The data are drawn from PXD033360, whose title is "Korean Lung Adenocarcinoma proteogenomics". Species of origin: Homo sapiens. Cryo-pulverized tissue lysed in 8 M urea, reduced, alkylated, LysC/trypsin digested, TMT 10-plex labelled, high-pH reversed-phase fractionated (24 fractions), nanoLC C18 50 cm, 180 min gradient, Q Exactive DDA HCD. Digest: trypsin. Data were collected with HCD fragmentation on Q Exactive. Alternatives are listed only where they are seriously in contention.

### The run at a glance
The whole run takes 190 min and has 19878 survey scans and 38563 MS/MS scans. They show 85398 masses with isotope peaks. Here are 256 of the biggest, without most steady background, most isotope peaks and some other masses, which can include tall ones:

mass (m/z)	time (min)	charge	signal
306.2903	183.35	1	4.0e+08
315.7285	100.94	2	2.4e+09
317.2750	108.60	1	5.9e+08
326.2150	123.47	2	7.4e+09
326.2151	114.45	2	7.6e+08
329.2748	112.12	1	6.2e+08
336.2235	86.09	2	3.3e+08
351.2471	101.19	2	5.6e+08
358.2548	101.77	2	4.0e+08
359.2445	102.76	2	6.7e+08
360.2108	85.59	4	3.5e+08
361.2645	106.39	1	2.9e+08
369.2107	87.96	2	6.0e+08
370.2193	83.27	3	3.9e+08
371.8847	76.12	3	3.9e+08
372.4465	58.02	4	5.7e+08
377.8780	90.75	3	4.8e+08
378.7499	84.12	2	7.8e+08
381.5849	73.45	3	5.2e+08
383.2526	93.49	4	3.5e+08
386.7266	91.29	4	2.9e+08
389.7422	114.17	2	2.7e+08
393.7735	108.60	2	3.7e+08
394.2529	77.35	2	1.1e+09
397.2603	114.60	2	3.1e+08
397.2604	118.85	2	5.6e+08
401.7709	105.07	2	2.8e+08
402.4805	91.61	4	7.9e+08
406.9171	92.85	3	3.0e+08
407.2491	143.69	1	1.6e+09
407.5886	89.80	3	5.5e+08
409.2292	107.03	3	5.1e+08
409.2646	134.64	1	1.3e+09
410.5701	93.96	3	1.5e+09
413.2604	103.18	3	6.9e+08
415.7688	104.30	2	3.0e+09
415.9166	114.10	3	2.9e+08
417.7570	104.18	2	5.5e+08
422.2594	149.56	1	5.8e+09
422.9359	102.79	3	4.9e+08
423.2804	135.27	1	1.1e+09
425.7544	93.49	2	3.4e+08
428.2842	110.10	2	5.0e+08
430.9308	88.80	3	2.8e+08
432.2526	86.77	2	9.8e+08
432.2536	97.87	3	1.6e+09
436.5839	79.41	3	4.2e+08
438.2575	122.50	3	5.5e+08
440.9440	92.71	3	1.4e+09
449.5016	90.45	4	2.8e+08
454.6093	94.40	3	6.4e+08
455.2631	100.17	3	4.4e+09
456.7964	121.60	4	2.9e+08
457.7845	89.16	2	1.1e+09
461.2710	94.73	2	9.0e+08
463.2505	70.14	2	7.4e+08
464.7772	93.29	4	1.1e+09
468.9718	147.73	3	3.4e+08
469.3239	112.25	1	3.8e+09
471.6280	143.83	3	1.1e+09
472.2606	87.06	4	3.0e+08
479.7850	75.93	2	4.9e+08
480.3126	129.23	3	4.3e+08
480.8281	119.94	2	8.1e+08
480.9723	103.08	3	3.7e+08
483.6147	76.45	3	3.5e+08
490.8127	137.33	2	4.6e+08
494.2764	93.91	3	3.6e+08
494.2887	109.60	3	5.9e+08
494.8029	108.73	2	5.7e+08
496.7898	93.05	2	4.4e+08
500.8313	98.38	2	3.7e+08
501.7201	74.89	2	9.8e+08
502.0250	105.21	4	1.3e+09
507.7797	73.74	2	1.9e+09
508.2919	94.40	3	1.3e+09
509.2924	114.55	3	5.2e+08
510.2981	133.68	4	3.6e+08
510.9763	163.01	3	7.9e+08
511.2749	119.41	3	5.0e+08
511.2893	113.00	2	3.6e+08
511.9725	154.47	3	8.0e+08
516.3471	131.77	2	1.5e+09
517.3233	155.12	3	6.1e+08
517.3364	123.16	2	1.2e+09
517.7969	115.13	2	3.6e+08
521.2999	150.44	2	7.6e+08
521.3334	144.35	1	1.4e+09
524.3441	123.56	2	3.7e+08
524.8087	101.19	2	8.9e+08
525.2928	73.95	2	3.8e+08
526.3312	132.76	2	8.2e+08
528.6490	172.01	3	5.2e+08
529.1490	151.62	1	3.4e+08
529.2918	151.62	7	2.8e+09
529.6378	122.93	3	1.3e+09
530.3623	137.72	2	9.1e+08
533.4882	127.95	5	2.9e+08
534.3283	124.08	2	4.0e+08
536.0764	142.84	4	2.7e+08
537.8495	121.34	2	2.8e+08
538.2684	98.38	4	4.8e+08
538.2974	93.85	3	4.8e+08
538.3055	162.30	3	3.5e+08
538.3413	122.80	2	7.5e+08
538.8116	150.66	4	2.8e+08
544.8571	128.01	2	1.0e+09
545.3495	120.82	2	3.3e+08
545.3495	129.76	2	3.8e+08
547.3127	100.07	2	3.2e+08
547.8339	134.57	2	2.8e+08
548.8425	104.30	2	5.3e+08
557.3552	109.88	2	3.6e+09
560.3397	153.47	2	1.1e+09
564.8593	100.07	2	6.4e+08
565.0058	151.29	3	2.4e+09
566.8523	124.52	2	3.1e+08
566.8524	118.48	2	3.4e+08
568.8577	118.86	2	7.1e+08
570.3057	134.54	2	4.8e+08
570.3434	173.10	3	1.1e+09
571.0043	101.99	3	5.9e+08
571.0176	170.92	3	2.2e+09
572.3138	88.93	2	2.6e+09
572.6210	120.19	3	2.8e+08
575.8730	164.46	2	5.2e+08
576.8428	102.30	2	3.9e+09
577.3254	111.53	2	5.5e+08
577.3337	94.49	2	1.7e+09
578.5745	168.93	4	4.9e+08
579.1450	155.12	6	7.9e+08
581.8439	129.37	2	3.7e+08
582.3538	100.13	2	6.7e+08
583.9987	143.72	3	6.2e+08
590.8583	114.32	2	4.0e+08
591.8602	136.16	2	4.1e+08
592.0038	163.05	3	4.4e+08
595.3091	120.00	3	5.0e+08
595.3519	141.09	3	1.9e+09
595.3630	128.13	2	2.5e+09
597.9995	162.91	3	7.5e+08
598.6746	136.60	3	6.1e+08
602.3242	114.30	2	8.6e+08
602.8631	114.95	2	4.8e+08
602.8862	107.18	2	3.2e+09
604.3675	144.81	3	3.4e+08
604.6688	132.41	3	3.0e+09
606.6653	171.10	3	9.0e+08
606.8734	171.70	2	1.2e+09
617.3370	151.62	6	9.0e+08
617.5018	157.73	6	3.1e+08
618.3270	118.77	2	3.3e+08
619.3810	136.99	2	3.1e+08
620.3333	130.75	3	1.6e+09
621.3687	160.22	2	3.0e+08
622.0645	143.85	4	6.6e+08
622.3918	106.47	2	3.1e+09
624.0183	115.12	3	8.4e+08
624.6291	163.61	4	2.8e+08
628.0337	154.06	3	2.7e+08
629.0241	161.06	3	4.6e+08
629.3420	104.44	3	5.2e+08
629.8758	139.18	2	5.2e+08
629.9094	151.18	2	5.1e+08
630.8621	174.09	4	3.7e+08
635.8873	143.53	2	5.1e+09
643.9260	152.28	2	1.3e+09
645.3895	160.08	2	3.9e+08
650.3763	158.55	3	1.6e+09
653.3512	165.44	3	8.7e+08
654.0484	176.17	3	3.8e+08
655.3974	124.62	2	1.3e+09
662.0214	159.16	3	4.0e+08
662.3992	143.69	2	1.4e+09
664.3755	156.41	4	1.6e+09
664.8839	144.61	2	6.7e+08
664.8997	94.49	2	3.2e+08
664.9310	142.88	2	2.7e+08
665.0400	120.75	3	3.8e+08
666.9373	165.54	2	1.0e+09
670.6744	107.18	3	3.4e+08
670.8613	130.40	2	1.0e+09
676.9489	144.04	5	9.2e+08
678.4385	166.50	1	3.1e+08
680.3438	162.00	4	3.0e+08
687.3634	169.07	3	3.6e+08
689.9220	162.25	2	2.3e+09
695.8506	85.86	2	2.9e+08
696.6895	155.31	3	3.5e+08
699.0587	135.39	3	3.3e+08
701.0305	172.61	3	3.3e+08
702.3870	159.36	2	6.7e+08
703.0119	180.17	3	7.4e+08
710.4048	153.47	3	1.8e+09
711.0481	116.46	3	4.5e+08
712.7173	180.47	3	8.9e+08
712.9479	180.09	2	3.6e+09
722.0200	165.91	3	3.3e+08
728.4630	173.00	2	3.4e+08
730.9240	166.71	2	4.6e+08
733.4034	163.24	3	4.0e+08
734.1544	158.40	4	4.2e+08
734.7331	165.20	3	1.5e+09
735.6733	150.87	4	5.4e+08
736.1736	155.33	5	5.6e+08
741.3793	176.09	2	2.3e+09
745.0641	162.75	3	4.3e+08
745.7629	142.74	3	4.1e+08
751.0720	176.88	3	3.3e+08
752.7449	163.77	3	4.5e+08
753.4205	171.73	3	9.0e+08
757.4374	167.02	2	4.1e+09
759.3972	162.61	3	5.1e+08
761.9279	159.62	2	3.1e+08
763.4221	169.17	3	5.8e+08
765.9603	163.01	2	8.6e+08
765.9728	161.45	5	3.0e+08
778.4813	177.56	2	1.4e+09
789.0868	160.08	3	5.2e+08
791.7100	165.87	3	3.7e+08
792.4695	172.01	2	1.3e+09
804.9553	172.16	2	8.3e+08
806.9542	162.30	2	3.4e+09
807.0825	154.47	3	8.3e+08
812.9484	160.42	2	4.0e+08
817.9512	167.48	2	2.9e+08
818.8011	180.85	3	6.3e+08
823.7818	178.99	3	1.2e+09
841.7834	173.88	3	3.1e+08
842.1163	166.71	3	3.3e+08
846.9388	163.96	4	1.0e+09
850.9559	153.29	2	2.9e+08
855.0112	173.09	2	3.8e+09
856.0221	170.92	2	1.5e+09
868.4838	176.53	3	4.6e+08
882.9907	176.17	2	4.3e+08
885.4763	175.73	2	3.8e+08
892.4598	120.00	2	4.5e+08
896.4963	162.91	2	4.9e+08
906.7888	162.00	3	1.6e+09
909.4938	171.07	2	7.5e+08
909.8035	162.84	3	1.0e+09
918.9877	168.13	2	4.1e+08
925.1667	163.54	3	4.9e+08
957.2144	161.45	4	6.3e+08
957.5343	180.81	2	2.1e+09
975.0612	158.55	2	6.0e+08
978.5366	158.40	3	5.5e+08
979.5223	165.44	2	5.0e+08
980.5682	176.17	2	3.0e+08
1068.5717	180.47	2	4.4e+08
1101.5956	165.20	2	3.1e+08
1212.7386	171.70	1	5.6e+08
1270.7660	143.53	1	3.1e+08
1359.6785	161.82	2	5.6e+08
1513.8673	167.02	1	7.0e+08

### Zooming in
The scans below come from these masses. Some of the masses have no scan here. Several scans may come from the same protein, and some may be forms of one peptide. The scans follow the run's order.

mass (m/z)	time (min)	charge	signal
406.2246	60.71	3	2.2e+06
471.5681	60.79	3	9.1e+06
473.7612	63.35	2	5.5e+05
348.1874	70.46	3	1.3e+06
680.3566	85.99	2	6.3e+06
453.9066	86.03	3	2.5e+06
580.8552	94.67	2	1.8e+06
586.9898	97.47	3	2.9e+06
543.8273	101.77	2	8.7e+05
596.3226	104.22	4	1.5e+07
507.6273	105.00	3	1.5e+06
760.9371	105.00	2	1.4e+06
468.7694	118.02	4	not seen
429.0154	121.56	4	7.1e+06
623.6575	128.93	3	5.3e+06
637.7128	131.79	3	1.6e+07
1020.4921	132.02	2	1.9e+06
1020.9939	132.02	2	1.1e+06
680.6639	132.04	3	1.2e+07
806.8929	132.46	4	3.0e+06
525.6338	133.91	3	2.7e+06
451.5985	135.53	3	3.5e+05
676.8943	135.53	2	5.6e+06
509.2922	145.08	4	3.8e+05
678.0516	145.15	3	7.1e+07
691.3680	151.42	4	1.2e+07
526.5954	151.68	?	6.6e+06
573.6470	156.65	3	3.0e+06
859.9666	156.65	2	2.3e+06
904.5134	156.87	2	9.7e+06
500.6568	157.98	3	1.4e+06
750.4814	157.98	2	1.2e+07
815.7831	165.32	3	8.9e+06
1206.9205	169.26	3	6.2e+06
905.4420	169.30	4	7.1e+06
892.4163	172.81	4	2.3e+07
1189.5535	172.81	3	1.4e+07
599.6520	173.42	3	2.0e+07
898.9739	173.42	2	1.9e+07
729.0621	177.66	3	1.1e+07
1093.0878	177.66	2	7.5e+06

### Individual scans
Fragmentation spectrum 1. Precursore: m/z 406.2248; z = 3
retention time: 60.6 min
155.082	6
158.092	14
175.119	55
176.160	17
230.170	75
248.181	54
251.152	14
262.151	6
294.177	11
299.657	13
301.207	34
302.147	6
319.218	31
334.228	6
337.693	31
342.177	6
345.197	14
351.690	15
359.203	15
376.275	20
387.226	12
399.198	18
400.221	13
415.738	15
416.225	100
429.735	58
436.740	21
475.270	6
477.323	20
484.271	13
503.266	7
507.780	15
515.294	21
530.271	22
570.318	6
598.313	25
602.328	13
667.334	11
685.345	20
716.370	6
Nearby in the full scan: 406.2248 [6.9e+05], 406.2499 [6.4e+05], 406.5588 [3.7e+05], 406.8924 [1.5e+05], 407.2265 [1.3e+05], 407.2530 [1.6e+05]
Rank 1: (+229.16)-DRNSVGPSR
Certainty: very strong
Fragment ions:
155.08 → int. GP
158.09 → y1-NH3
175.12 → y1
230.17 → cleaved tag
251.15 → b2++
262.15 → y2
299.66 → b3-NH3++
342.18 → y3-NH3
345.20 → b1
351.69 → b4++
359.20 → y3
399.20 → y4-NH3
400.22 → precursor-H2O+++
416.23 → y4
429.74 → b6++
436.74 → y8++
484.27 → b2-NH3
515.29 → y5
598.31 → b3-NH3
602.33 → y6
685.35 → b4-NH3
716.37 → y7

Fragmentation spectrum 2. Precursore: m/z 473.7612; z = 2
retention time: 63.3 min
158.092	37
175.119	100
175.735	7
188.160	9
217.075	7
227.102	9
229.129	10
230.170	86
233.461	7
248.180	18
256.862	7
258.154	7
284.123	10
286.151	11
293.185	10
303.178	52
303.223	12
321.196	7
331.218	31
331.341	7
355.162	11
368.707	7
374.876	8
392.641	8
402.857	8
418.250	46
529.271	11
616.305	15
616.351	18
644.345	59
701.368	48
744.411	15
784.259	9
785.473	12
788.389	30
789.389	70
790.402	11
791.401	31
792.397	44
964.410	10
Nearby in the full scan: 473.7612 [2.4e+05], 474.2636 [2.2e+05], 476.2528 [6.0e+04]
Rank 1: (+229.16)-TSPEGAR
Certainty: strong
Fragment ions:
158.09 → y1-NH3
175.12 → y1
227.10 → int. PE
229.13 → y2-NH3
230.17 → cleaved tag
284.12 → int. PEG
286.15 → y3-NH3
303.18 → y3
303.22 → a1
331.22 → b1
355.16 → int. PEGA
418.25 → b2
529.27 → y5
616.31 → y6
616.35 → a4
644.35 → b4
701.37 → b5

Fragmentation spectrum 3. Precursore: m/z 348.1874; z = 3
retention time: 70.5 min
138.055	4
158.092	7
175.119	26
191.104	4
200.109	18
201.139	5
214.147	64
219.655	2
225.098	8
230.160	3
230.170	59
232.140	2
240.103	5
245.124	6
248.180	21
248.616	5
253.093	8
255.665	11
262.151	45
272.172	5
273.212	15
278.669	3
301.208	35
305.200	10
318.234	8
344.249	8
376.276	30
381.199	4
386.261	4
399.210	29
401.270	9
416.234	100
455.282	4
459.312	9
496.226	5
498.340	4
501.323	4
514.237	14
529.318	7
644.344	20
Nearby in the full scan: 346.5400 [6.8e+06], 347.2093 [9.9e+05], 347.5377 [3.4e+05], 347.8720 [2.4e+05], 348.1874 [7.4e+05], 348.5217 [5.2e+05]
Rank 1: (+229.16)-ADLDHSR
Certainty: very strong
Fragment ions:
158.09 → y1-NH3
175.12 → y1
191.10 → y3-H2O++
200.11 → y3++
225.10 → int. HS
230.17 → cleaved tag
245.12 → y2-NH3
248.62 → y4-H2O++
253.09 → int. DH
262.15 → y2
273.21 → a1
301.21 → b1
381.20 → y3-H2O
399.21 → y3
416.23 → b2
496.23 → y4-H2O
501.32 → a3
514.24 → y4
529.32 → b3
644.34 → b4

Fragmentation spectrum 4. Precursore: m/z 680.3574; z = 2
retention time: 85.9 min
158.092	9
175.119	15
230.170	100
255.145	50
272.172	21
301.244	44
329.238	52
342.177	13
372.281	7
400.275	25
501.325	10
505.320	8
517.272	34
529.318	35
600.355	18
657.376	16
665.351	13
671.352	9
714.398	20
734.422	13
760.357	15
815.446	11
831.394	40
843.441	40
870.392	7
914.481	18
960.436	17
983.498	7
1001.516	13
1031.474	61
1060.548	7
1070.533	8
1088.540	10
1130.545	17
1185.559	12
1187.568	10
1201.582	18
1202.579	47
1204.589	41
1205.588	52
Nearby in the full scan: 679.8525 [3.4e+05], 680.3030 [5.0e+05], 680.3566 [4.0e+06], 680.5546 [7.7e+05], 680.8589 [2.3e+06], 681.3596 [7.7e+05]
Rank 1: (+229.16)-VAEAGGEASSPR
Certainty: very strong
Fragment ions:
158.09 → y1-NH3
175.12 → y1
230.17 → cleaved tag
255.15 → y2-NH3
272.17 → y2
301.24 → a1
329.24 → b1
342.18 → y3-NH3
372.28 → a2
400.28 → b2
501.33 → a3
517.27 → y5
529.32 → b3
600.36 → b4
657.38 → b5
671.35 → precursor-H2O++
714.40 → b6
760.36 → y8
815.45 → a7
831.39 → y9
843.44 → b7
914.48 → b8
960.44 → y10
983.50 → b9-H2O
1001.52 → b9
1031.47 → y11
1060.55 → a10
1070.53 → b10-H2O
1088.54 → b10

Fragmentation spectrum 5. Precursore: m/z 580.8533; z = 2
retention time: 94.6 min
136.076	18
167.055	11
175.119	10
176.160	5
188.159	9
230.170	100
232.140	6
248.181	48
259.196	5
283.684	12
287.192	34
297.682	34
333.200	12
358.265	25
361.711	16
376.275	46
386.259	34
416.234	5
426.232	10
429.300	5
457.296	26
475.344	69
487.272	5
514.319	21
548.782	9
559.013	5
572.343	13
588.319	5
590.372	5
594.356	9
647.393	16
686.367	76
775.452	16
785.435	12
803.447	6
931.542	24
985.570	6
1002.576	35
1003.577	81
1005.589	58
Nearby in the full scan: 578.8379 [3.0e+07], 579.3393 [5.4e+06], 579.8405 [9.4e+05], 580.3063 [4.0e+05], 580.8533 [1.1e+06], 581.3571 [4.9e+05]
Rank 1: unassigned

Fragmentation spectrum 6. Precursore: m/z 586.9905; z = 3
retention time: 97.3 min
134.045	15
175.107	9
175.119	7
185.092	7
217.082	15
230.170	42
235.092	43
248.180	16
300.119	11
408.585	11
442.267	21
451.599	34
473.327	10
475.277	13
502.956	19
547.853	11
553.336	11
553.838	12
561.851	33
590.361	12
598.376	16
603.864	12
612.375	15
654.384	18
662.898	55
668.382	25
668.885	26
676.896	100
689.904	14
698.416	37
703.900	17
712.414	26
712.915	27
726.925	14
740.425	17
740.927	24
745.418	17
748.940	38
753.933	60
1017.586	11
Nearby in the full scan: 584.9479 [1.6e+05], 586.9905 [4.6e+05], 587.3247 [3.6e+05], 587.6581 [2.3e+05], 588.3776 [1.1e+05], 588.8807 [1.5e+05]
Rank 1: (+229.16)-RLIRGPAETEATTD
Certainty: strong
Fragment ions:
134.05 → y1
217.08 → y2-H2O
230.17 → cleaved tag
235.09 → y2
553.34 → b8-NH3++
553.84 → b8-NH3++ M+1
561.85 → b8++
603.86 → b9-NH3++
612.38 → b9++
668.38 → b10-NH3++
668.89 → b10-NH3++ M+1
676.90 → b10++
703.90 → b11-NH3++
712.41 → b11++
712.92 → b11++ M+1
753.93 → b12-H2O++

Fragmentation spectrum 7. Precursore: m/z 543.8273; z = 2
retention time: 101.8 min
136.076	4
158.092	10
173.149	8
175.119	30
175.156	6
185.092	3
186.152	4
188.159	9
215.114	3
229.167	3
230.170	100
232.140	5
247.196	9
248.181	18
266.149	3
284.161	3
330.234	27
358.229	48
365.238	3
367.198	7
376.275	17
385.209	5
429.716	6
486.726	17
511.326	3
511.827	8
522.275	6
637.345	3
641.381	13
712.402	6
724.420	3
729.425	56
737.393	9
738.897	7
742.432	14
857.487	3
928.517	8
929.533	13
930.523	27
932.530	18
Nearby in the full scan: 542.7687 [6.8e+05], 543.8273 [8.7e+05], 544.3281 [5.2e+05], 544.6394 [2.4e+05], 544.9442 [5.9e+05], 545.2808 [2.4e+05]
Rank 1: (+229.16)-QPSVTIGR
Certainty: very strong
Fragment ions:
158.09 → y1-NH3
175.12 → y1
215.11 → y2-NH3
230.17 → cleaved tag
232.14 → y2
266.15 → int. PSV-H2O
284.16 → int. PSV
330.23 → a1
358.23 → b1
385.21 → int. PSVT
641.38 → b4
712.40 → y7-NH3
724.42 → b5-H2O
729.43 → y7
742.43 → b5

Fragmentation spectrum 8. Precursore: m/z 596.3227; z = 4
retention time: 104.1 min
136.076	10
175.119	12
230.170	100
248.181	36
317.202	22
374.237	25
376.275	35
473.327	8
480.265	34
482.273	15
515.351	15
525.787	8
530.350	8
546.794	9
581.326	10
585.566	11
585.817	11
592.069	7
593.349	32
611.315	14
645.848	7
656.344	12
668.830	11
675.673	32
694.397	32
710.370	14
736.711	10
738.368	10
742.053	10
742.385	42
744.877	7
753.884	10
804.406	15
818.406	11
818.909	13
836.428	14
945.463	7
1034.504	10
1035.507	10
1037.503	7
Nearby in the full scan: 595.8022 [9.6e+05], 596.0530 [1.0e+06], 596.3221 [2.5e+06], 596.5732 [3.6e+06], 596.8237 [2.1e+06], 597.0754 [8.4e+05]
Rank 1: (+229.16)-SYLTPVRDEESESQRK(+229.16)
Certainty: very strong
Fragment ions:
136.08 → imm(Y)
230.17 → cleaved tag
317.20 → b1
374.24 → y4++
376.28 → y1
480.27 → b2
482.27 → y6++
515.35 → y2-NH3
546.79 → y7++
581.33 → b8++
592.07 → precursor-NH3++++
593.35 → b3
611.32 → y8++
645.85 → b9++
668.83 → y9++
694.40 → b4
710.37 → b10++
738.37 → y10-NH3++
744.88 → b11-H2O++
753.88 → b11++
818.41 → b12++
818.91 → b12++ M+1
836.43 → y12-NH3++

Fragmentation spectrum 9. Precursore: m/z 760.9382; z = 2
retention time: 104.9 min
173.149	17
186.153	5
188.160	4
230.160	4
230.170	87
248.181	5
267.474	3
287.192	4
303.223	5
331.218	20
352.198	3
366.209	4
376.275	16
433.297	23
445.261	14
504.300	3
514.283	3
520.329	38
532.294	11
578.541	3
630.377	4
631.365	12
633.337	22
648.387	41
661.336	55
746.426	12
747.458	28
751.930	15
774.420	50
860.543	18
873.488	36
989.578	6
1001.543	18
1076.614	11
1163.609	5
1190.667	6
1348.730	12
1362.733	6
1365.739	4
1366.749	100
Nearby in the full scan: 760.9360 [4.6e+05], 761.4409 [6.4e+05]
Rank 1: (+229.16)-TNSELVQSGK(+229.16)
Certainty: very strong
Fragment ions:
230.17 → cleaved tag
303.22 → a1
331.22 → b1
376.28 → y1
433.30 → y2
445.26 → b2
504.30 → a3
514.28 → b3-H2O
520.33 → y3
532.29 → b3
630.38 → y4-H2O
631.37 → y4-NH3
633.34 → a4
648.39 → y4
661.34 → b4
746.43 → a5
747.46 → y5
751.93 → precursor-H2O++
774.42 → b5
860.54 → y6
873.49 → b6
989.58 → y7
1001.54 → b7
1076.61 → y8
1190.67 → y9

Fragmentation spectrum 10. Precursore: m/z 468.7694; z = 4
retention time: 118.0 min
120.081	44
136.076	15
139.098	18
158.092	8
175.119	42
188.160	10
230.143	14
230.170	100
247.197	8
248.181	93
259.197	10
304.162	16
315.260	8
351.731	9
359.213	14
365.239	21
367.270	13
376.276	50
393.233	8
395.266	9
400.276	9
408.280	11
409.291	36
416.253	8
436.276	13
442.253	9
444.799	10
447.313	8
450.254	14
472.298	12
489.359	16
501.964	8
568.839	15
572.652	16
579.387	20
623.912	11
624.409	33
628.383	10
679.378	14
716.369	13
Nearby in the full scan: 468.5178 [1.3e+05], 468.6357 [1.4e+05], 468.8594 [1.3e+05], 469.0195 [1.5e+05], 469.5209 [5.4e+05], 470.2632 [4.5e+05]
Rank 1: (+229.16)-DK(+229.16)VTFSFEAGRR at M+1
Certainty: moderate
Fragment ions:
120.08 → imm(F)
158.09 → y1-NH3
175.12 → y1
230.14 → y4++
230.17 → cleaved tag
351.73 → b2++
442.25 → y4-NH3
568.84 → b6++

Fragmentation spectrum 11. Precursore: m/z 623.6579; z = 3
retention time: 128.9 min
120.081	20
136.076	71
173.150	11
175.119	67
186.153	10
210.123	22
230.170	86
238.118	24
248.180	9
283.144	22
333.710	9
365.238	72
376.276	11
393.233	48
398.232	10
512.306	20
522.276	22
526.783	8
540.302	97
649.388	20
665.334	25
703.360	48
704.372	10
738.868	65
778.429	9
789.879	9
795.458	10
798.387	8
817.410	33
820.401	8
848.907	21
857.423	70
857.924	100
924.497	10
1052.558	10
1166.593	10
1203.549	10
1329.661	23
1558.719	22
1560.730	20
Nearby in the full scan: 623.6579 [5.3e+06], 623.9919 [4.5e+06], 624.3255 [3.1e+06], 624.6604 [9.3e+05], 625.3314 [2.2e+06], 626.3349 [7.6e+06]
Rank 1: (+229.16)-YFYIQM(+15.99)Q(+0.98)IC(+57.02)K(+229.16)
Certainty: strong
Fragment ions:
120.08 → imm(F)
136.08 → imm(Y)
230.17 → cleaved tag
365.24 → a1
376.28 → y1
393.23 → b1
512.31 → a2
540.30 → b2
649.39 → y3
665.33 → y8++
703.36 → b3
738.87 → y9++
778.43 → y4
1166.59 → y7
1203.55 → b7-NH3
1329.66 → y8

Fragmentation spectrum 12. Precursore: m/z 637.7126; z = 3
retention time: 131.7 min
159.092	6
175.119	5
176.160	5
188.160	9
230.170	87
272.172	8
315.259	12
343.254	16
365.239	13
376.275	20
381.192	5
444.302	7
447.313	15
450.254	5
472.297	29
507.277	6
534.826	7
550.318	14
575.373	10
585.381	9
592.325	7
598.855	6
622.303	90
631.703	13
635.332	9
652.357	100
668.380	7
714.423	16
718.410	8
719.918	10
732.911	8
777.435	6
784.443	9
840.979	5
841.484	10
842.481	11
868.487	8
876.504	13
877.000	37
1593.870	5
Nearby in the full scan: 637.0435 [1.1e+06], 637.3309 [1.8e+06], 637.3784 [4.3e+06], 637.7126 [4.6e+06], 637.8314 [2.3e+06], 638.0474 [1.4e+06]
Rank 1: (+229.16)-LELQEGPEK(+229.16)PRR at M+1
Certainty: moderate
Other contenders: (+229.16)-LELEQGPEK(+229.16)PRR at M+1 (very weak)
The peaks leave doubt about the order of one residue pair.
Fragment ions for the leading candidate:
175.12 → y1
230.17 → cleaved tag
315.26 → a1
343.25 → b1
444.30 → a2
472.30 → b2
534.83 → y7++
585.38 → b3
631.70 → precursor-NH3+++
719.92 → y10++
784.44 → y11++
842.48 → b5

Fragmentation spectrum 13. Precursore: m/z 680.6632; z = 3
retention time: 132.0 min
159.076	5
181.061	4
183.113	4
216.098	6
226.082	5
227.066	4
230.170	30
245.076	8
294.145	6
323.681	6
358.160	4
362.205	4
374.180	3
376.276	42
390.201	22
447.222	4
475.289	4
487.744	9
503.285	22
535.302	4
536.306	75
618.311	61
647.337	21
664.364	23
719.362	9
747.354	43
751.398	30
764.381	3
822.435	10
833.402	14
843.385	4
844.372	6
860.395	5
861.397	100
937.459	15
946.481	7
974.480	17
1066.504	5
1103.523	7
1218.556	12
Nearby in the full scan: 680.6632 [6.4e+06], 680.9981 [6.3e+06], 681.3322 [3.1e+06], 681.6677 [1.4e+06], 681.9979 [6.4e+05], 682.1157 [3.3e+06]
Rank 1: (+229.16)-C(+57.02)LDENLEDASQC(+57.02)K(+229.16)
Certainty: very strong
Fragment ions:
159.08 → int. AS
216.10 → int. SQ
227.07 → int. DE-H2O
230.17 → cleaved tag
245.08 → int. DE
358.16 → int. LDE
362.21 → a1
376.28 → y1
390.20 → b1
475.29 → a2
503.29 → b2
536.31 → y2
618.31 → b3
647.34 → y3-NH3
664.36 → y3
719.36 → a4
747.35 → b4
751.40 → y4
822.44 → y5
833.40 → a5
843.39 → b5-H2O
844.37 → b5-NH3
861.40 → b5
937.46 → y6
946.48 → a6
974.48 → b6
1066.50 → y7
1103.52 → b7
1218.56 → b8

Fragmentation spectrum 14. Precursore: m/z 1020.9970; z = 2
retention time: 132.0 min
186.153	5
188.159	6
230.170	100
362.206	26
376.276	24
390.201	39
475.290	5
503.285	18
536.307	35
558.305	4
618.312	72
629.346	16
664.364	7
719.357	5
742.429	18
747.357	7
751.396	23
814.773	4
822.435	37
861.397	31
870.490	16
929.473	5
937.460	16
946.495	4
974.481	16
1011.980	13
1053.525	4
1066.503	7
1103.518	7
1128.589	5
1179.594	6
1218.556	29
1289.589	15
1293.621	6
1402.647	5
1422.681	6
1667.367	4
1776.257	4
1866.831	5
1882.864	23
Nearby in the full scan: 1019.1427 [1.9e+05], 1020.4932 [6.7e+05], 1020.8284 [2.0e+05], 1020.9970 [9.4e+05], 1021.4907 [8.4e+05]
Rank 1: (+229.16)-C(+57.02)LDENLEDASQC(+57.02)K(+229.16) at M+1
Certainty: very strong
Fragment ions:
230.17 → cleaved tag
362.21 → a1
376.28 → y1
390.20 → b1
475.29 → a2
503.29 → b2
536.31 → y2
618.31 → b3
664.36 → y3
719.36 → a4
747.36 → b4
751.40 → y4
822.44 → y5
861.40 → b5
937.46 → y6
974.48 → b6
1011.98 → precursor-NH3++
1066.50 → y7
1103.52 → b7
1179.59 → y8
1218.56 → b8
1289.59 → b9
1293.62 → y9
1422.68 → y10

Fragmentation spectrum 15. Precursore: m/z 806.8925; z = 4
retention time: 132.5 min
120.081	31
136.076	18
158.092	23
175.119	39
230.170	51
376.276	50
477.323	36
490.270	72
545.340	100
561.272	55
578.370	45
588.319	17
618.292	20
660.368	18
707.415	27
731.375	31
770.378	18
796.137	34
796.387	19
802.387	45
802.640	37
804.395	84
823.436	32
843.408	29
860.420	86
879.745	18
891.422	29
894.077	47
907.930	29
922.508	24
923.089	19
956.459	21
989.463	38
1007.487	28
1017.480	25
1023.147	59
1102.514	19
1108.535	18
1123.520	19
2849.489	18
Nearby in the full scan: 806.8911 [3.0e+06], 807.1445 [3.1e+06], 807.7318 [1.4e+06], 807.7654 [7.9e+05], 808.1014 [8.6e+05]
Rank 1: (+229.16)-ETQTDSISRYETSSTSAGDRYDSLLGR
Certainty: strong
Fragment ions:
136.08 → imm(Y)
158.09 → y1-NH3
175.12 → y1
230.17 → cleaved tag
490.27 → y8++
545.34 → y5
588.32 → b3
660.37 → y6
770.38 → b11++
802.39 → precursor-H2O++++
802.64 → precursor-NH3++++
804.40 → b5
823.44 → y7
843.41 → y16++
879.75 → y24+++
891.42 → b6
894.08 → b22+++
907.93 → b14++
923.09 → b23+++
989.46 → y18++
1017.48 → b26+++
1102.51 → y20-NH3++
1123.52 → b19++

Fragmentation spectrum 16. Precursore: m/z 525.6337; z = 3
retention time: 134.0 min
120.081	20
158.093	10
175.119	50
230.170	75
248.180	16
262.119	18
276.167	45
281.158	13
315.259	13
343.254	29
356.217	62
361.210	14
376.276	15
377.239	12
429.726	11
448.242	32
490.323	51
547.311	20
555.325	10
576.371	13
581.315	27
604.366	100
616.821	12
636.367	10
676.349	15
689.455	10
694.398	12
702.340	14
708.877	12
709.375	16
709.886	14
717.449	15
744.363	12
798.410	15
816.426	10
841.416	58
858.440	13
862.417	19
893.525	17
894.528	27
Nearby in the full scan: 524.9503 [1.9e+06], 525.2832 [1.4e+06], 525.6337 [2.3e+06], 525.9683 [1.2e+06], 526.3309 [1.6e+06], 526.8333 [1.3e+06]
Rank 1: (+229.16)-LFNIPAERETR
Certainty: very strong
Fragment ions:
120.08 → imm(F)
158.09 → y1-NH3
175.12 → y1
230.17 → cleaved tag
262.12 → int. FN
276.17 → y2
281.16 → y4++
315.26 → a1
343.25 → b1
429.73 → y7++
490.32 → b2
576.37 → a3
604.37 → b3
616.82 → y10++
689.46 → a4
717.45 → b4
744.36 → y6-NH3
841.42 → y7-NH3
858.44 → y7

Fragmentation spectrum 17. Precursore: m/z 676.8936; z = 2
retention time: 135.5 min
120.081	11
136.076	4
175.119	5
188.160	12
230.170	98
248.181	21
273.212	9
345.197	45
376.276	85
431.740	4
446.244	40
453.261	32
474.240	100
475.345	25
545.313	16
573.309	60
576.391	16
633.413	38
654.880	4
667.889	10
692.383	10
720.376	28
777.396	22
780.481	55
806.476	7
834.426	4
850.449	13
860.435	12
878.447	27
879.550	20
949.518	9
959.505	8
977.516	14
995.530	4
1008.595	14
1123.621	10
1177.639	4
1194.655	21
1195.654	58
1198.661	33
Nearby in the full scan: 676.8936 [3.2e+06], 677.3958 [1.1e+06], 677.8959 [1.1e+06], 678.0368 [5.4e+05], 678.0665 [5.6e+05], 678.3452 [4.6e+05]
Rank 1: (+229.16)-DEVFGTVK(+229.16)
Certainty: very strong
Fragment ions:
120.08 → imm(F)
230.17 → cleaved tag
345.20 → b1
376.28 → y1
446.24 → a2
474.24 → b2
475.35 → y2
545.31 → a3
573.31 → b3
576.39 → y3
633.41 → y4
667.89 → precursor-H2O++
692.38 → a4
720.38 → b4
777.40 → b5
780.48 → y5
850.45 → a6
860.44 → b6-H2O
878.45 → b6
879.55 → y6
949.52 → a7
959.51 → b7-H2O
977.52 → b7
1008.60 → y7

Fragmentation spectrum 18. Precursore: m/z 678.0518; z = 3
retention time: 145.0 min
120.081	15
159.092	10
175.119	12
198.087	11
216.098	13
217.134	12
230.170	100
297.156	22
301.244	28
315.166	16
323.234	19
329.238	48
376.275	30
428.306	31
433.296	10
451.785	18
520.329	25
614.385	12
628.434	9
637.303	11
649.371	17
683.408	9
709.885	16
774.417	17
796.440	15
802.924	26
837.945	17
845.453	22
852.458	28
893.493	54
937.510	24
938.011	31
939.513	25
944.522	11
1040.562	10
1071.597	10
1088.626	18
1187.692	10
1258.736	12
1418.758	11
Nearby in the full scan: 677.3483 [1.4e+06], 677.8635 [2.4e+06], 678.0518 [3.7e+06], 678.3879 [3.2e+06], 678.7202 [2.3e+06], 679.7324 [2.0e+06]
Rank 1: (+229.16)-VVWC(+57.02)AVGEQELRK(+229.16)
Certainty: very strong
Fragment ions:
159.09 → imm(W)
230.17 → cleaved tag
301.24 → a1
323.23 → y3++
329.24 → b1
376.28 → y1
428.31 → b2
451.79 → y5++
614.39 → b3
628.43 → y3-NH3
709.89 → y10++
774.42 → b4
802.92 → y11++
845.45 → b5
852.46 → y12++
944.52 → b6
1071.60 → y7-NH3
1088.63 → y7
1187.69 → y8
1258.74 → y9
1418.76 → y10

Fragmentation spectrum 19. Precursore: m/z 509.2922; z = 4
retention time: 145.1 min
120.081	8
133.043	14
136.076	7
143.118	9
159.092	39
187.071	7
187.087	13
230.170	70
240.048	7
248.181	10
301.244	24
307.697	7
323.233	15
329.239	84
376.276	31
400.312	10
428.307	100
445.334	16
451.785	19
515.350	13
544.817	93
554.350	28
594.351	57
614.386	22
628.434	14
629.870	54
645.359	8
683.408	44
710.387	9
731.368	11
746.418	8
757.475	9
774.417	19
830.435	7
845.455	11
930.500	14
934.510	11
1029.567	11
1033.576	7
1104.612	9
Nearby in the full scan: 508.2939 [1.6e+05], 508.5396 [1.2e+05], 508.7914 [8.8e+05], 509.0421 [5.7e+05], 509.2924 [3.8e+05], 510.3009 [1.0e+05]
Rank 1: (+229.16)-VVWC(+57.02)AVGEQELRK(+229.16) at M+2
Certainty: very strong
Fragment ions:
133.04 → imm(C(cam))
159.09 → imm(W)
187.07 → int. GE
230.17 → cleaved tag
301.24 → a1
323.23 → y3++
329.24 → b1
376.28 → y1
400.31 → a2
428.31 → b2
451.79 → y5++
515.35 → y2-NH3
544.82 → y7++
594.35 → y8++
614.39 → b3
628.43 → y3-NH3
629.87 → y9++
746.42 → a4
757.48 → y4-NH3
774.42 → b4
845.46 → b5

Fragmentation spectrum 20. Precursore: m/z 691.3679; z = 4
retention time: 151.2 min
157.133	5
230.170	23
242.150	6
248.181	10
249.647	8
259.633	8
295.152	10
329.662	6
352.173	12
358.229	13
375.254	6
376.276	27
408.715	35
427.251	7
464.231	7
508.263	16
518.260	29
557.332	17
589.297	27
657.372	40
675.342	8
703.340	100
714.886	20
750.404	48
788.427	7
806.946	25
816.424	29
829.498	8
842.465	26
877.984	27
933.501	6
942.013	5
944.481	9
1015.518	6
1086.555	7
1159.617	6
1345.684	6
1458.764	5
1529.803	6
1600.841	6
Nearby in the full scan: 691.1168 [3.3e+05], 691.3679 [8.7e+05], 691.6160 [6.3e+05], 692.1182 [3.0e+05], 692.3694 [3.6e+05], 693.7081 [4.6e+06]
Rank 1: (+229.16)-QC(+57.02)ANLQAAIADAEQRGEM(+15.99)ALK(+229.16)
Certainty: strong
Fragment ions:
230.17 → cleaved tag
358.23 → b1
376.28 → y1
518.26 → b2
589.30 → b3
675.34 → a4
703.34 → b4
788.43 → a5
816.42 → b5
829.50 → y6-CH4SO
944.48 → b6
1015.52 → b7
1086.56 → b8

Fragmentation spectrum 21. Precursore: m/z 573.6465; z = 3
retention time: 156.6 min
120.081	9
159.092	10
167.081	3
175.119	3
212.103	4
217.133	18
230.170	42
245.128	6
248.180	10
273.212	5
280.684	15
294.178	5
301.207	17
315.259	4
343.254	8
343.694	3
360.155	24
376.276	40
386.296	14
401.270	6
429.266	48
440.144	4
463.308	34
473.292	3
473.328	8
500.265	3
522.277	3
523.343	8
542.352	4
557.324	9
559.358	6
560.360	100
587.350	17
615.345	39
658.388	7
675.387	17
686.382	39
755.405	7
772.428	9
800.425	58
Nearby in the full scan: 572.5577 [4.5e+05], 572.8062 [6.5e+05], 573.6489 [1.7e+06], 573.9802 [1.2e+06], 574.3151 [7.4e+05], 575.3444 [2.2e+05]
Rank 1: (+229.16)-AQWANPFDPSK(+229.16)
Certainty: very strong
Fragment ions:
120.08 → imm(F)
159.09 → imm(W)
212.10 → int. NP
217.13 → int. PF-CO
230.17 → cleaved tag
245.13 → int. PF
273.21 → a1
280.68 → y3++
301.21 → b1
360.16 → int. PFD
376.28 → y1
401.27 → a2
429.27 → b2
463.31 → y2
542.35 → y3-H2O
560.36 → y3
587.35 → a3
615.35 → b3
658.39 → a4
675.39 → y4
686.38 → b4
772.43 → a5
800.43 → b5

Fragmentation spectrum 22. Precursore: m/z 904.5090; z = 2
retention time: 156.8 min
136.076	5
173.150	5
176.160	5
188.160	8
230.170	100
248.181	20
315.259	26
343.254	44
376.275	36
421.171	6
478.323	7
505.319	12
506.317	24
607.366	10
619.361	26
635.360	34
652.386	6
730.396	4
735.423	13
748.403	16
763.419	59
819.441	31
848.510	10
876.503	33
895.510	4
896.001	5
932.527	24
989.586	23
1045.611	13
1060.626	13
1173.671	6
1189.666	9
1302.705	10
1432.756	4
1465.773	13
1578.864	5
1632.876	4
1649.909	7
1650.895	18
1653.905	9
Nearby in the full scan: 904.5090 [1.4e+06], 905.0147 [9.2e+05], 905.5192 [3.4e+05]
Rank 1: (+229.16)-LYEQILAENEK(+229.16)
Certainty: strong
Fragment ions:
136.08 → imm(Y)
230.17 → cleaved tag
315.26 → a1
343.25 → b1
376.28 → y1
421.17 → int. YEQ
478.32 → a2
505.32 → y2
506.32 → b2
607.37 → a3
619.36 → y3
635.36 → b3
730.40 → y4-H2O
735.42 → a4
748.40 → y4
763.42 → b4
819.44 → y5
848.51 → a5
876.50 → b5
895.51 → precursor-H2O++
896.00 → precursor-NH3++
932.53 → y6
989.59 → b6
1045.61 → y7
1060.63 → b7
1173.67 → y8
1189.67 → b8
1302.71 → y9
1432.76 → b10
1465.77 → y10

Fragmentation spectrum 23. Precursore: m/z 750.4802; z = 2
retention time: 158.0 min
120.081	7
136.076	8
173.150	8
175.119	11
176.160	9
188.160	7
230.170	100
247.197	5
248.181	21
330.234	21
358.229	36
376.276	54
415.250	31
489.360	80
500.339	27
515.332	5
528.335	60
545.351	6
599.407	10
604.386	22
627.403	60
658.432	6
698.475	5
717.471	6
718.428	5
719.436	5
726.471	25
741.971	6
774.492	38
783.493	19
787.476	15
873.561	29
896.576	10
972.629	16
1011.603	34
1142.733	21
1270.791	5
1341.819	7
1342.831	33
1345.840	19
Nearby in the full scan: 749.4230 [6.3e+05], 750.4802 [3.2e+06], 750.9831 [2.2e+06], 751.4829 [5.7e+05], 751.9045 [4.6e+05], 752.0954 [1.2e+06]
Rank 1: (+229.16)-QGLVVGIDLK(+229.16)
Certainty: very strong
Fragment ions:
230.17 → cleaved tag
330.23 → a1
358.23 → b1
376.28 → y1
415.25 → b2
489.36 → y2
500.34 → a3
528.34 → b3
599.41 → a4
604.39 → y3
627.40 → b4
698.48 → a5
717.47 → y4
726.47 → b5
741.97 → precursor-NH3++
774.49 → y5
783.49 → b6
873.56 → y6
896.58 → b7
972.63 → y7
1011.60 → b8
1142.73 → y9

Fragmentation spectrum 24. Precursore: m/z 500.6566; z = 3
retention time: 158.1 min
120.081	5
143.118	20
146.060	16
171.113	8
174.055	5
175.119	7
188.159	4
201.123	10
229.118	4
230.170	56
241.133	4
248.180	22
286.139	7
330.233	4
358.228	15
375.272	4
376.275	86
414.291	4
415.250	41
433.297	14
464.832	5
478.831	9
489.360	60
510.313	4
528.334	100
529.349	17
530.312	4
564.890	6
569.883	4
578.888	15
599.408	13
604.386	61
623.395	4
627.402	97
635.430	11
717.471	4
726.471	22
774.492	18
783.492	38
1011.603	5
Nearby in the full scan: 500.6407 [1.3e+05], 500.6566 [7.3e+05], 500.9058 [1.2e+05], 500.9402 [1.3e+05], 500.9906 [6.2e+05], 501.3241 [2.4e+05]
The same neutral mass as scan 23, in a different charge state and at about the same time. Shared peaks include that scan's b5, b6, b8, y1, y2, y3, y4 and y5.
Rank 1: (+229.16)-QGLVVGIDLK(+229.16)
Certainty: very strong
Fragment ions:
143.12 → int. GL-CO
171.11 → int. GL
201.12 → int. ID-CO
229.12 → int. ID
230.17 → cleaved tag
286.14 → int. GID
330.23 → a1
358.23 → b1
376.28 → y1
415.25 → b2
489.36 → y2
528.33 → b3
599.41 → a4
604.39 → y3
627.40 → b4
717.47 → y4
726.47 → b5
774.49 → y5
783.49 → b6
1011.60 → b8

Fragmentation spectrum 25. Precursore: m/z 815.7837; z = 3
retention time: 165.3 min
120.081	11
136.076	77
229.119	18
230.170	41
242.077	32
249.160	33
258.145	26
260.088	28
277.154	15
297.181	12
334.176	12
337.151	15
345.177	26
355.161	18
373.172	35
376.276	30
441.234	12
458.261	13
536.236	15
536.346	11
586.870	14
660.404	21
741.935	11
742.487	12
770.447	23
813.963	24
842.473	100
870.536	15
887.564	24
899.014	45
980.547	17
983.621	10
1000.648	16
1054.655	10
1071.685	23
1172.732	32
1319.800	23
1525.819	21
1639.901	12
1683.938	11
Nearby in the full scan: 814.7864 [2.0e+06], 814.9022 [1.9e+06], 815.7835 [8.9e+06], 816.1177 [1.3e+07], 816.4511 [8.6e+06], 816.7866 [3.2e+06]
Rank 1: IDSGLYLGSGYFTAIQNLRK(+229.16)
Certainty: very strong
Fragment ions:
120.08 → imm(F)
136.08 → imm(Y)
229.12 → b2
230.17 → cleaved tag
242.08 → int. DSG-H2O
249.16 → int. LY-CO
258.15 → int. SGL
260.09 → int. DSG
277.15 → int. LY
334.18 → int. GLY
345.18 → a4
355.16 → b4-H2O
373.17 → b4
376.28 → y1
536.35 → y7++
586.87 → y8++
660.40 → y9++
741.94 → y10++
770.45 → y11++
813.96 → y12++
842.47 → y13++
870.54 → y5-NH3
887.56 → y5
899.01 → y14++
980.55 → y15++
983.62 → y6-NH3
1000.65 → y6
1054.66 → y7-NH3
1071.69 → y7
1172.73 → y8
1319.80 → y9
1683.94 → y13

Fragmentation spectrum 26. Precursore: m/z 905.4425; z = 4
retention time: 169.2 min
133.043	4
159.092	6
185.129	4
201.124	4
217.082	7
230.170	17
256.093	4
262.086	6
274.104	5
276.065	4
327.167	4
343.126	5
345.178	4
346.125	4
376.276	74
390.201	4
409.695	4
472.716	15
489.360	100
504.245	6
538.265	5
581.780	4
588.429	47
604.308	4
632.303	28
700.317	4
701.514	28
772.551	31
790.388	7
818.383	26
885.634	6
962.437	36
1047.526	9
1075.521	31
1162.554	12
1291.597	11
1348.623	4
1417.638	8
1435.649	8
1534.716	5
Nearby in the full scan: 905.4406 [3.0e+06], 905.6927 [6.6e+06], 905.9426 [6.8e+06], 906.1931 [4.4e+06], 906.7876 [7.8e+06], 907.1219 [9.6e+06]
Rank 1: (+229.16)-C(+57.02)NQWSGLSEGSVTC(+57.02)SSASTTEDC(+57.02)IALVLK(+229.16)
Certainty: very strong
Fragment ions:
133.04 → imm(C(cam))
159.09 → imm(W)
185.13 → int. IA
201.12 → int. LS
217.08 → int. SE
230.17 → cleaved tag
256.09 → int. SEG-H2O
262.09 → int. TC(+57.02)
274.10 → int. SEG
276.07 → int. DC(+57.02)
345.18 → int. SGLS
346.13 → int. TED
376.28 → y1
390.20 → b1
489.36 → y2
504.25 → b2
588.43 → y3
604.31 → a3
632.30 → b3
701.51 → y4
772.55 → y5
790.39 → a4
818.38 → b4
885.63 → y6
962.44 → b6
1047.53 → a7
1075.52 → b7
1162.55 → b8
1291.60 → b9
1348.62 → b10
1417.64 → b11-H2O
1435.65 → b11
1534.72 → b12

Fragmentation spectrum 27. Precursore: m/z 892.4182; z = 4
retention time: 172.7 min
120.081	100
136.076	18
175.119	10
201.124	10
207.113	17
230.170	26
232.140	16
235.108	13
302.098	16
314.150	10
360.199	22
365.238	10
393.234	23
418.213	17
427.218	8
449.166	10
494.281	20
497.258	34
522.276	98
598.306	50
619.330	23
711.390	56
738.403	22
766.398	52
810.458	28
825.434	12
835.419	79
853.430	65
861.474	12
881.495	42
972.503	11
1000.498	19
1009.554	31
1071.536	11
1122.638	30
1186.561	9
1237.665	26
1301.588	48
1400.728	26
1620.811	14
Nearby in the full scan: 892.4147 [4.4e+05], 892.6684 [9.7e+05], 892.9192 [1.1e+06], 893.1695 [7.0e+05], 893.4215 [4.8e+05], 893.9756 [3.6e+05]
Rank 1: (+229.16)-YEPFSFADDIGSNNC(+57.02)GYYDLQAVLTHQGR
Certainty: very strong
Fragment ions:
120.08 → imm(F)
136.08 → imm(Y)
175.12 → y1
207.11 → int. FS-CO
230.17 → cleaved tag
232.14 → y2
235.11 → int. FS
302.10 → int. ADD
360.20 → y3
365.24 → a1
393.23 → b1
449.17 → int. FADD
494.28 → a2
497.26 → y4
522.28 → b2
598.31 → y5
619.33 → b3
711.39 → y6
738.40 → a4
766.40 → b4
810.46 → y7
825.43 → a5
835.42 → b5-H2O
853.43 → b5
881.50 → y8
972.50 → a6
1000.50 → b6
1009.55 → y9
1071.54 → b7
1122.64 → y10
1186.56 → b8
1237.67 → y11
1301.59 → b9
1400.73 → y12
1620.81 → y14

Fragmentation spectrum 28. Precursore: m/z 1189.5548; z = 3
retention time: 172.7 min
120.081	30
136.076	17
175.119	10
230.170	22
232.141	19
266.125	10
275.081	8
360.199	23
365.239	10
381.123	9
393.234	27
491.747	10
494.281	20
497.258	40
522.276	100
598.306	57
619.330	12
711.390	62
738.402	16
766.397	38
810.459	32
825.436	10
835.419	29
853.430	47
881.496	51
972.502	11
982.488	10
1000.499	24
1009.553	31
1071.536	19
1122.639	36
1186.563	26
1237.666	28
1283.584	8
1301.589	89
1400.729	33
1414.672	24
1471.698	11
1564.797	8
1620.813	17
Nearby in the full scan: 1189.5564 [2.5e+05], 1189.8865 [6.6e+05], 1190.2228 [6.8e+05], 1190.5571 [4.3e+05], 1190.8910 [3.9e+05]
Same neutral mass as scan 27, at another charge and at about the same time. Shared peaks include that scan's y6, y7, y8, y9, y10, y11, y12 and y14.
Rank 1: (+229.16)-YEPFSFADDIGSNNC(+57.02)GYYDLQAVLTHQGR
Certainty: very strong
Fragment ions:
120.08 → imm(F)
136.08 → imm(Y)
175.12 → y1
230.17 → cleaved tag
232.14 → y2
266.13 → int. HQ
275.08 → int. NC(+57.02)
360.20 → y3
365.24 → a1
381.12 → int. C(+57.02)GY
393.23 → b1
494.28 → a2
497.26 → y4
522.28 → b2
598.31 → y5
619.33 → b3
711.39 → y6
738.40 → a4
766.40 → b4
810.46 → y7
825.44 → a5
835.42 → b5-H2O
853.43 → b5
881.50 → y8
972.50 → a6
982.49 → b6-H2O
1000.50 → b6
1009.55 → y9
1071.54 → b7
1122.64 → y10
1186.56 → b8
1237.67 → y11
1283.58 → b9-H2O
1301.59 → b9
1400.73 → y12
1414.67 → b10
1471.70 → b11
1620.81 → y14

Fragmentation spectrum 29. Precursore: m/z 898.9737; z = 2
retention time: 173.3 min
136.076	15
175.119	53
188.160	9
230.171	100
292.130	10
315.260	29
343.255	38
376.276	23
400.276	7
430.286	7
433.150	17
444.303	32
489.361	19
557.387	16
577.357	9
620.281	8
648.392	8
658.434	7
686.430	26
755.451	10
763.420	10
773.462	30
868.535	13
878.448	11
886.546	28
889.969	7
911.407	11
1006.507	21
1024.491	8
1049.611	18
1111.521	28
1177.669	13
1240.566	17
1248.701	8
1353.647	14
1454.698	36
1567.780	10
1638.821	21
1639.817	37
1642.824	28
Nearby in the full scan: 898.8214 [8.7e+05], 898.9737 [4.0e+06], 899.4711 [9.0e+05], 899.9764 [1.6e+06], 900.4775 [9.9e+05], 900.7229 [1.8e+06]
Rank 1: (+229.16)-LTLESLYQAVC(+57.02)DR
Certainty: very strong
Fragment ions:
136.08 → imm(Y)
175.12 → y1
230.17 → cleaved tag
292.13 → int. YQ
315.26 → a1
343.26 → b1
433.15 → y3-NH3
444.30 → b2
557.39 → b3
620.28 → y5
658.43 → a4
686.43 → b4
755.45 → b5-H2O
773.46 → b5
868.54 → b6-H2O
886.55 → b6
889.97 → precursor-H2O++
911.41 → y7
1024.49 → y8
1049.61 → b7
1111.52 → y9
1177.67 → b8
1240.57 → y10
1248.70 → b9
1353.65 → y11
1454.70 → y12

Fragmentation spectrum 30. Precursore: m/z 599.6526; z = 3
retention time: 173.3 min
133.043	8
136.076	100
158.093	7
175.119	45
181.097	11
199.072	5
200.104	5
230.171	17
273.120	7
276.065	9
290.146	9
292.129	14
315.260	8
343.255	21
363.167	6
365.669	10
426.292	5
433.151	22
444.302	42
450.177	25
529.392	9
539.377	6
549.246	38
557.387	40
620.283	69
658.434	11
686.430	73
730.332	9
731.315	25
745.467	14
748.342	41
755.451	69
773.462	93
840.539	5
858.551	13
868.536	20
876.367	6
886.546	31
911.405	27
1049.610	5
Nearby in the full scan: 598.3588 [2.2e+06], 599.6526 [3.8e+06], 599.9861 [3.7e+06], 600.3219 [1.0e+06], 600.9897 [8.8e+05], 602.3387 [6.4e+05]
Same neutral mass as scan 29, at another charge and at about the same time. The peaks in common include that scan's b3, b4, b5, b6, b7, y1, y5 and y7.
Rank 1: (+229.16)-LTLESLYQAVC(+57.02)DR
Certainty: very strong
Fragment ions:
133.04 → imm(C(cam))
136.08 → imm(Y)
158.09 → y1-NH3
175.12 → y1
200.10 → int. QA
230.17 → cleaved tag
273.12 → y2-NH3
276.07 → int. C(+57.02)D
290.15 → y2
292.13 → int. YQ
315.26 → a1
343.26 → b1
363.17 → int. YQA
365.67 → y6-H2O++
426.29 → b2-H2O
433.15 → y3-NH3
444.30 → b2
450.18 → y3
529.39 → a3
539.38 → b3-H2O
549.25 → y4
557.39 → b3
620.28 → y5
658.43 → a4
686.43 → b4
730.33 → y6-H2O
731.32 → y6-NH3
745.47 → a5
748.34 → y6
755.45 → b5-H2O
773.46 → b5
858.55 → a6
868.54 → b6-H2O
886.55 → b6
911.41 → y7
1049.61 → b7

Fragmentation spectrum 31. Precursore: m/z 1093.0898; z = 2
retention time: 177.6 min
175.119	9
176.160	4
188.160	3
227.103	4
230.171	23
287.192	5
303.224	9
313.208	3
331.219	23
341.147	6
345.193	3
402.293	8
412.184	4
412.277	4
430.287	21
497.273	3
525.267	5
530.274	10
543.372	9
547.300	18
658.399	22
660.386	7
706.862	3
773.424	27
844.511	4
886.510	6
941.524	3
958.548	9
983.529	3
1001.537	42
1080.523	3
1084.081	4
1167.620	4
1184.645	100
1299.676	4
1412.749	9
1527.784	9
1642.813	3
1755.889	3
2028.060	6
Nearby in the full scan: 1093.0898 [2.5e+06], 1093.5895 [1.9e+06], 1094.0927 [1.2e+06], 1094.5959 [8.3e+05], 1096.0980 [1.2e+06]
Rank 1: (+229.16)-TVLDDLDPENALLPAGFR
Certainty: very strong
Fragment ions:
175.12 → y1
227.10 → int. PE
230.17 → cleaved tag
303.22 → a1
331.22 → b1
341.15 → int. PEN
402.29 → a2
412.18 → int. PENA
412.28 → b2-H2O
430.29 → b2
525.27 → int. PENAL
530.27 → y5-NH3
543.37 → b3
547.30 → y5
658.40 → b4
660.39 → y6
773.42 → b5
844.51 → y8
886.51 → b6
941.52 → y9-NH3
958.55 → y9
983.53 → b7-H2O
1001.54 → b7
1084.08 → precursor-H2O++
1167.62 → y11-NH3
1184.65 → y11
1299.68 → y12
1412.75 → y13
1527.78 → y14
1642.81 → y15
1755.89 → y16

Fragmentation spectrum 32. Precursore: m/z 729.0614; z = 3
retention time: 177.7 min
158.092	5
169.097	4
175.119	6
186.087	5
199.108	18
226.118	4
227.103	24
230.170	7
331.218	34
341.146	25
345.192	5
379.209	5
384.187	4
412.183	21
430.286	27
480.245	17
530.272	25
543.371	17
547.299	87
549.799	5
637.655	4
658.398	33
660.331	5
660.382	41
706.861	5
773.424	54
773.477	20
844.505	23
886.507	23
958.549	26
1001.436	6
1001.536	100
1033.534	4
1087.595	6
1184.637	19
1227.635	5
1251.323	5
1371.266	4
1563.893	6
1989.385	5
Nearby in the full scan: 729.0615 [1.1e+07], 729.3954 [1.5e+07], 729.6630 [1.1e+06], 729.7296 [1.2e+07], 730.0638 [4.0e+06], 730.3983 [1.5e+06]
Same neutral mass as scan 31, at another charge and at about the same time. The peaks in common include that scan's b6, b7, y1, y5, y6, y8, y9 and y11.
Rank 1: (+229.16)-TVLDDLDPENALLPAGFR
Certainty: very strong
Fragment ions:
158.09 → y1-NH3
169.10 → int. PA
175.12 → y1
186.09 → int. NA
199.11 → int. PE-CO
226.12 → int. PAG
227.10 → int. PE
230.17 → cleaved tag
331.22 → b1
341.15 → int. PEN
379.21 → y3
412.18 → int. PENA
430.29 → b2
530.27 → y5-NH3
543.37 → b3
547.30 → y5
658.40 → b4
660.38 → y6
773.42 → b5
844.51 → y8
886.51 → b6
958.55 → y9
1001.54 → b7
1087.60 → y10
1184.64 → y11
1227.64 → b9

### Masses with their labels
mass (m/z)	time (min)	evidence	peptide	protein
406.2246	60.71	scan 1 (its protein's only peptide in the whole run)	(+229.16)-DRNSVGPSR	DNAJB4 (rests on one peptide)
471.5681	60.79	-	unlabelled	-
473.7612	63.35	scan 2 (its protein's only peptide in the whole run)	(+229.16)-TSPEGAR	LDB3 (rests on one peptide)
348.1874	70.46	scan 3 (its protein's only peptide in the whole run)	(+229.16)-ADLDHSR	RERG (rests on one peptide)
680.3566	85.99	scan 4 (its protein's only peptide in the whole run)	(+229.16)-VAEAGGEASSPR	DOK2 (rests on one peptide)
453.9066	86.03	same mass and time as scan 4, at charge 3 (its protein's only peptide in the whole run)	(+229.16)-VAEAGGEASSPR	DOK2 (rests on one peptide)
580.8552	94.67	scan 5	unlabelled	-
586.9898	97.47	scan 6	(+229.16)-RLIRGPAETEATTD	TWF1
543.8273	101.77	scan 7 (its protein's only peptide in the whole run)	(+229.16)-QPSVTIGR	FOXK1 (rests on one peptide)
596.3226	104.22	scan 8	(+229.16)-SYLTPVRDEESESQRK(+229.16)	PPP1R12A
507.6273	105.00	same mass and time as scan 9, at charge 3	(+229.16)-TNSELVQSGK(+229.16)	KRT17 (or a close relative), a contaminant
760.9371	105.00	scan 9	(+229.16)-TNSELVQSGK(+229.16)	KRT17 (or a close relative), a contaminant
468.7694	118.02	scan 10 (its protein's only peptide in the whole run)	(+229.16)-DK(+229.16)VTFSFEAGRR at M+1 (uncertain)	DOK2, if the peptide is right (rests on one peptide)
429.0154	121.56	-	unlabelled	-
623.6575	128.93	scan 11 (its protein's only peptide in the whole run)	(+229.16)-YFYIQM(+15.99)Q(+0.98)IC(+57.02)K(+229.16)	SAMD9L (rests on one peptide)
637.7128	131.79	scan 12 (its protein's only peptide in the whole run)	(+229.16)-LELQEGPEK(+229.16)PRR at M+1 (uncertain)	DOK2, if the peptide is right (rests on one peptide)
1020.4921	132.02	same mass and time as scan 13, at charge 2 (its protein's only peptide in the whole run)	(+229.16)-C(+57.02)LDENLEDASQC(+57.02)K(+229.16)	COA6 (rests on one peptide)
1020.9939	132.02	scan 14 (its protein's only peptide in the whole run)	(+229.16)-C(+57.02)LDENLEDASQC(+57.02)K(+229.16) at M+1	COA6 (rests on one peptide)
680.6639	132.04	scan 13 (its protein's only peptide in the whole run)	(+229.16)-C(+57.02)LDENLEDASQC(+57.02)K(+229.16)	COA6 (rests on one peptide)
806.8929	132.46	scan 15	(+229.16)-ETQTDSISRYETSSTSAGDRYDSLLGR	PPP1R12A
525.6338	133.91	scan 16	(+229.16)-LFNIPAERETR	USP4
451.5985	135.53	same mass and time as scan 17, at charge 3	(+229.16)-DEVFGTVK(+229.16)	TWF1
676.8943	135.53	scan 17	(+229.16)-DEVFGTVK(+229.16)	TWF1
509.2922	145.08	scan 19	(+229.16)-VVWC(+57.02)AVGEQELRK(+229.16) at M+2	LTF
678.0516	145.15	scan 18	(+229.16)-VVWC(+57.02)AVGEQELRK(+229.16)	LTF
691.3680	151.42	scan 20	(+229.16)-QC(+57.02)ANLQAAIADAEQRGEM(+15.99)ALK(+229.16)	KRT6A (or a close relative), a contaminant
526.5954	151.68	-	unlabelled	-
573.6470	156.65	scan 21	(+229.16)-AQWANPFDPSK(+229.16)	SERPINA7
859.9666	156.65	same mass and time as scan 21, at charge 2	(+229.16)-AQWANPFDPSK(+229.16)	SERPINA7
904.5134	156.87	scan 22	(+229.16)-LYEQILAENEK(+229.16)	PPP1R12A
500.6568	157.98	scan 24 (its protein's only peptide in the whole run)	(+229.16)-QGLVVGIDLK(+229.16)	AIFM2 (rests on one peptide)
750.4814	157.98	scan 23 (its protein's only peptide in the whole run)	(+229.16)-QGLVVGIDLK(+229.16)	AIFM2 (rests on one peptide)
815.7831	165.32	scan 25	IDSGLYLGSGYFTAIQNLRK(+229.16)	LTF
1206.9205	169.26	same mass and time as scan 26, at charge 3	(+229.16)-C(+57.02)NQWSGLSEGSVTC(+57.02)SSASTTEDC(+57.02)IALVLK(+229.16)	LTF
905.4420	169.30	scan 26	(+229.16)-C(+57.02)NQWSGLSEGSVTC(+57.02)SSASTTEDC(+57.02)IALVLK(+229.16)	LTF
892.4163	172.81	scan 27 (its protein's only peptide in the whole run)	(+229.16)-YEPFSFADDIGSNNC(+57.02)GYYDLQAVLTHQGR	USP14 (rests on one peptide)
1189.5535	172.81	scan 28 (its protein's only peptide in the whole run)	(+229.16)-YEPFSFADDIGSNNC(+57.02)GYYDLQAVLTHQGR	USP14 (rests on one peptide)
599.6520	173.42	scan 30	(+229.16)-LTLESLYQAVC(+57.02)DR	USP4
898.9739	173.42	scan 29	(+229.16)-LTLESLYQAVC(+57.02)DR	USP4
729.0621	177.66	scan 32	(+229.16)-TVLDDLDPENALLPAGFR	TMOD3
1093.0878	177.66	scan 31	(+229.16)-TVLDDLDPENALLPAGFR	TMOD3

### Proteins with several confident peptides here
- Scans 6 and 17: 2 peptides of Twinfilin-1 (TWF1, Q12792). These scans cover residues 119-126 and 337-350 of its 350 residues.
- Scans 8, 15 and 22: 3 peptides of Protein phosphatase 1 regulatory subunit 12A (PPP1R12A, O14974). These scans cover residues 668-683, 881-907 and 935-945 of its 1030 residues.
- Scans 16, 29 and 30: 2 peptides of Ubiquitin carboxyl-terminal hydrolase 4 (USP4, Q13107). These scans cover residues 172-182 and 614-626 of its 963 residues.
- Scans 18, 19, 25 and 26: 3 peptides of Lactotransferrin (LTF, P02788). These scans cover residues 333-352 and 364-405 of its 710 residues.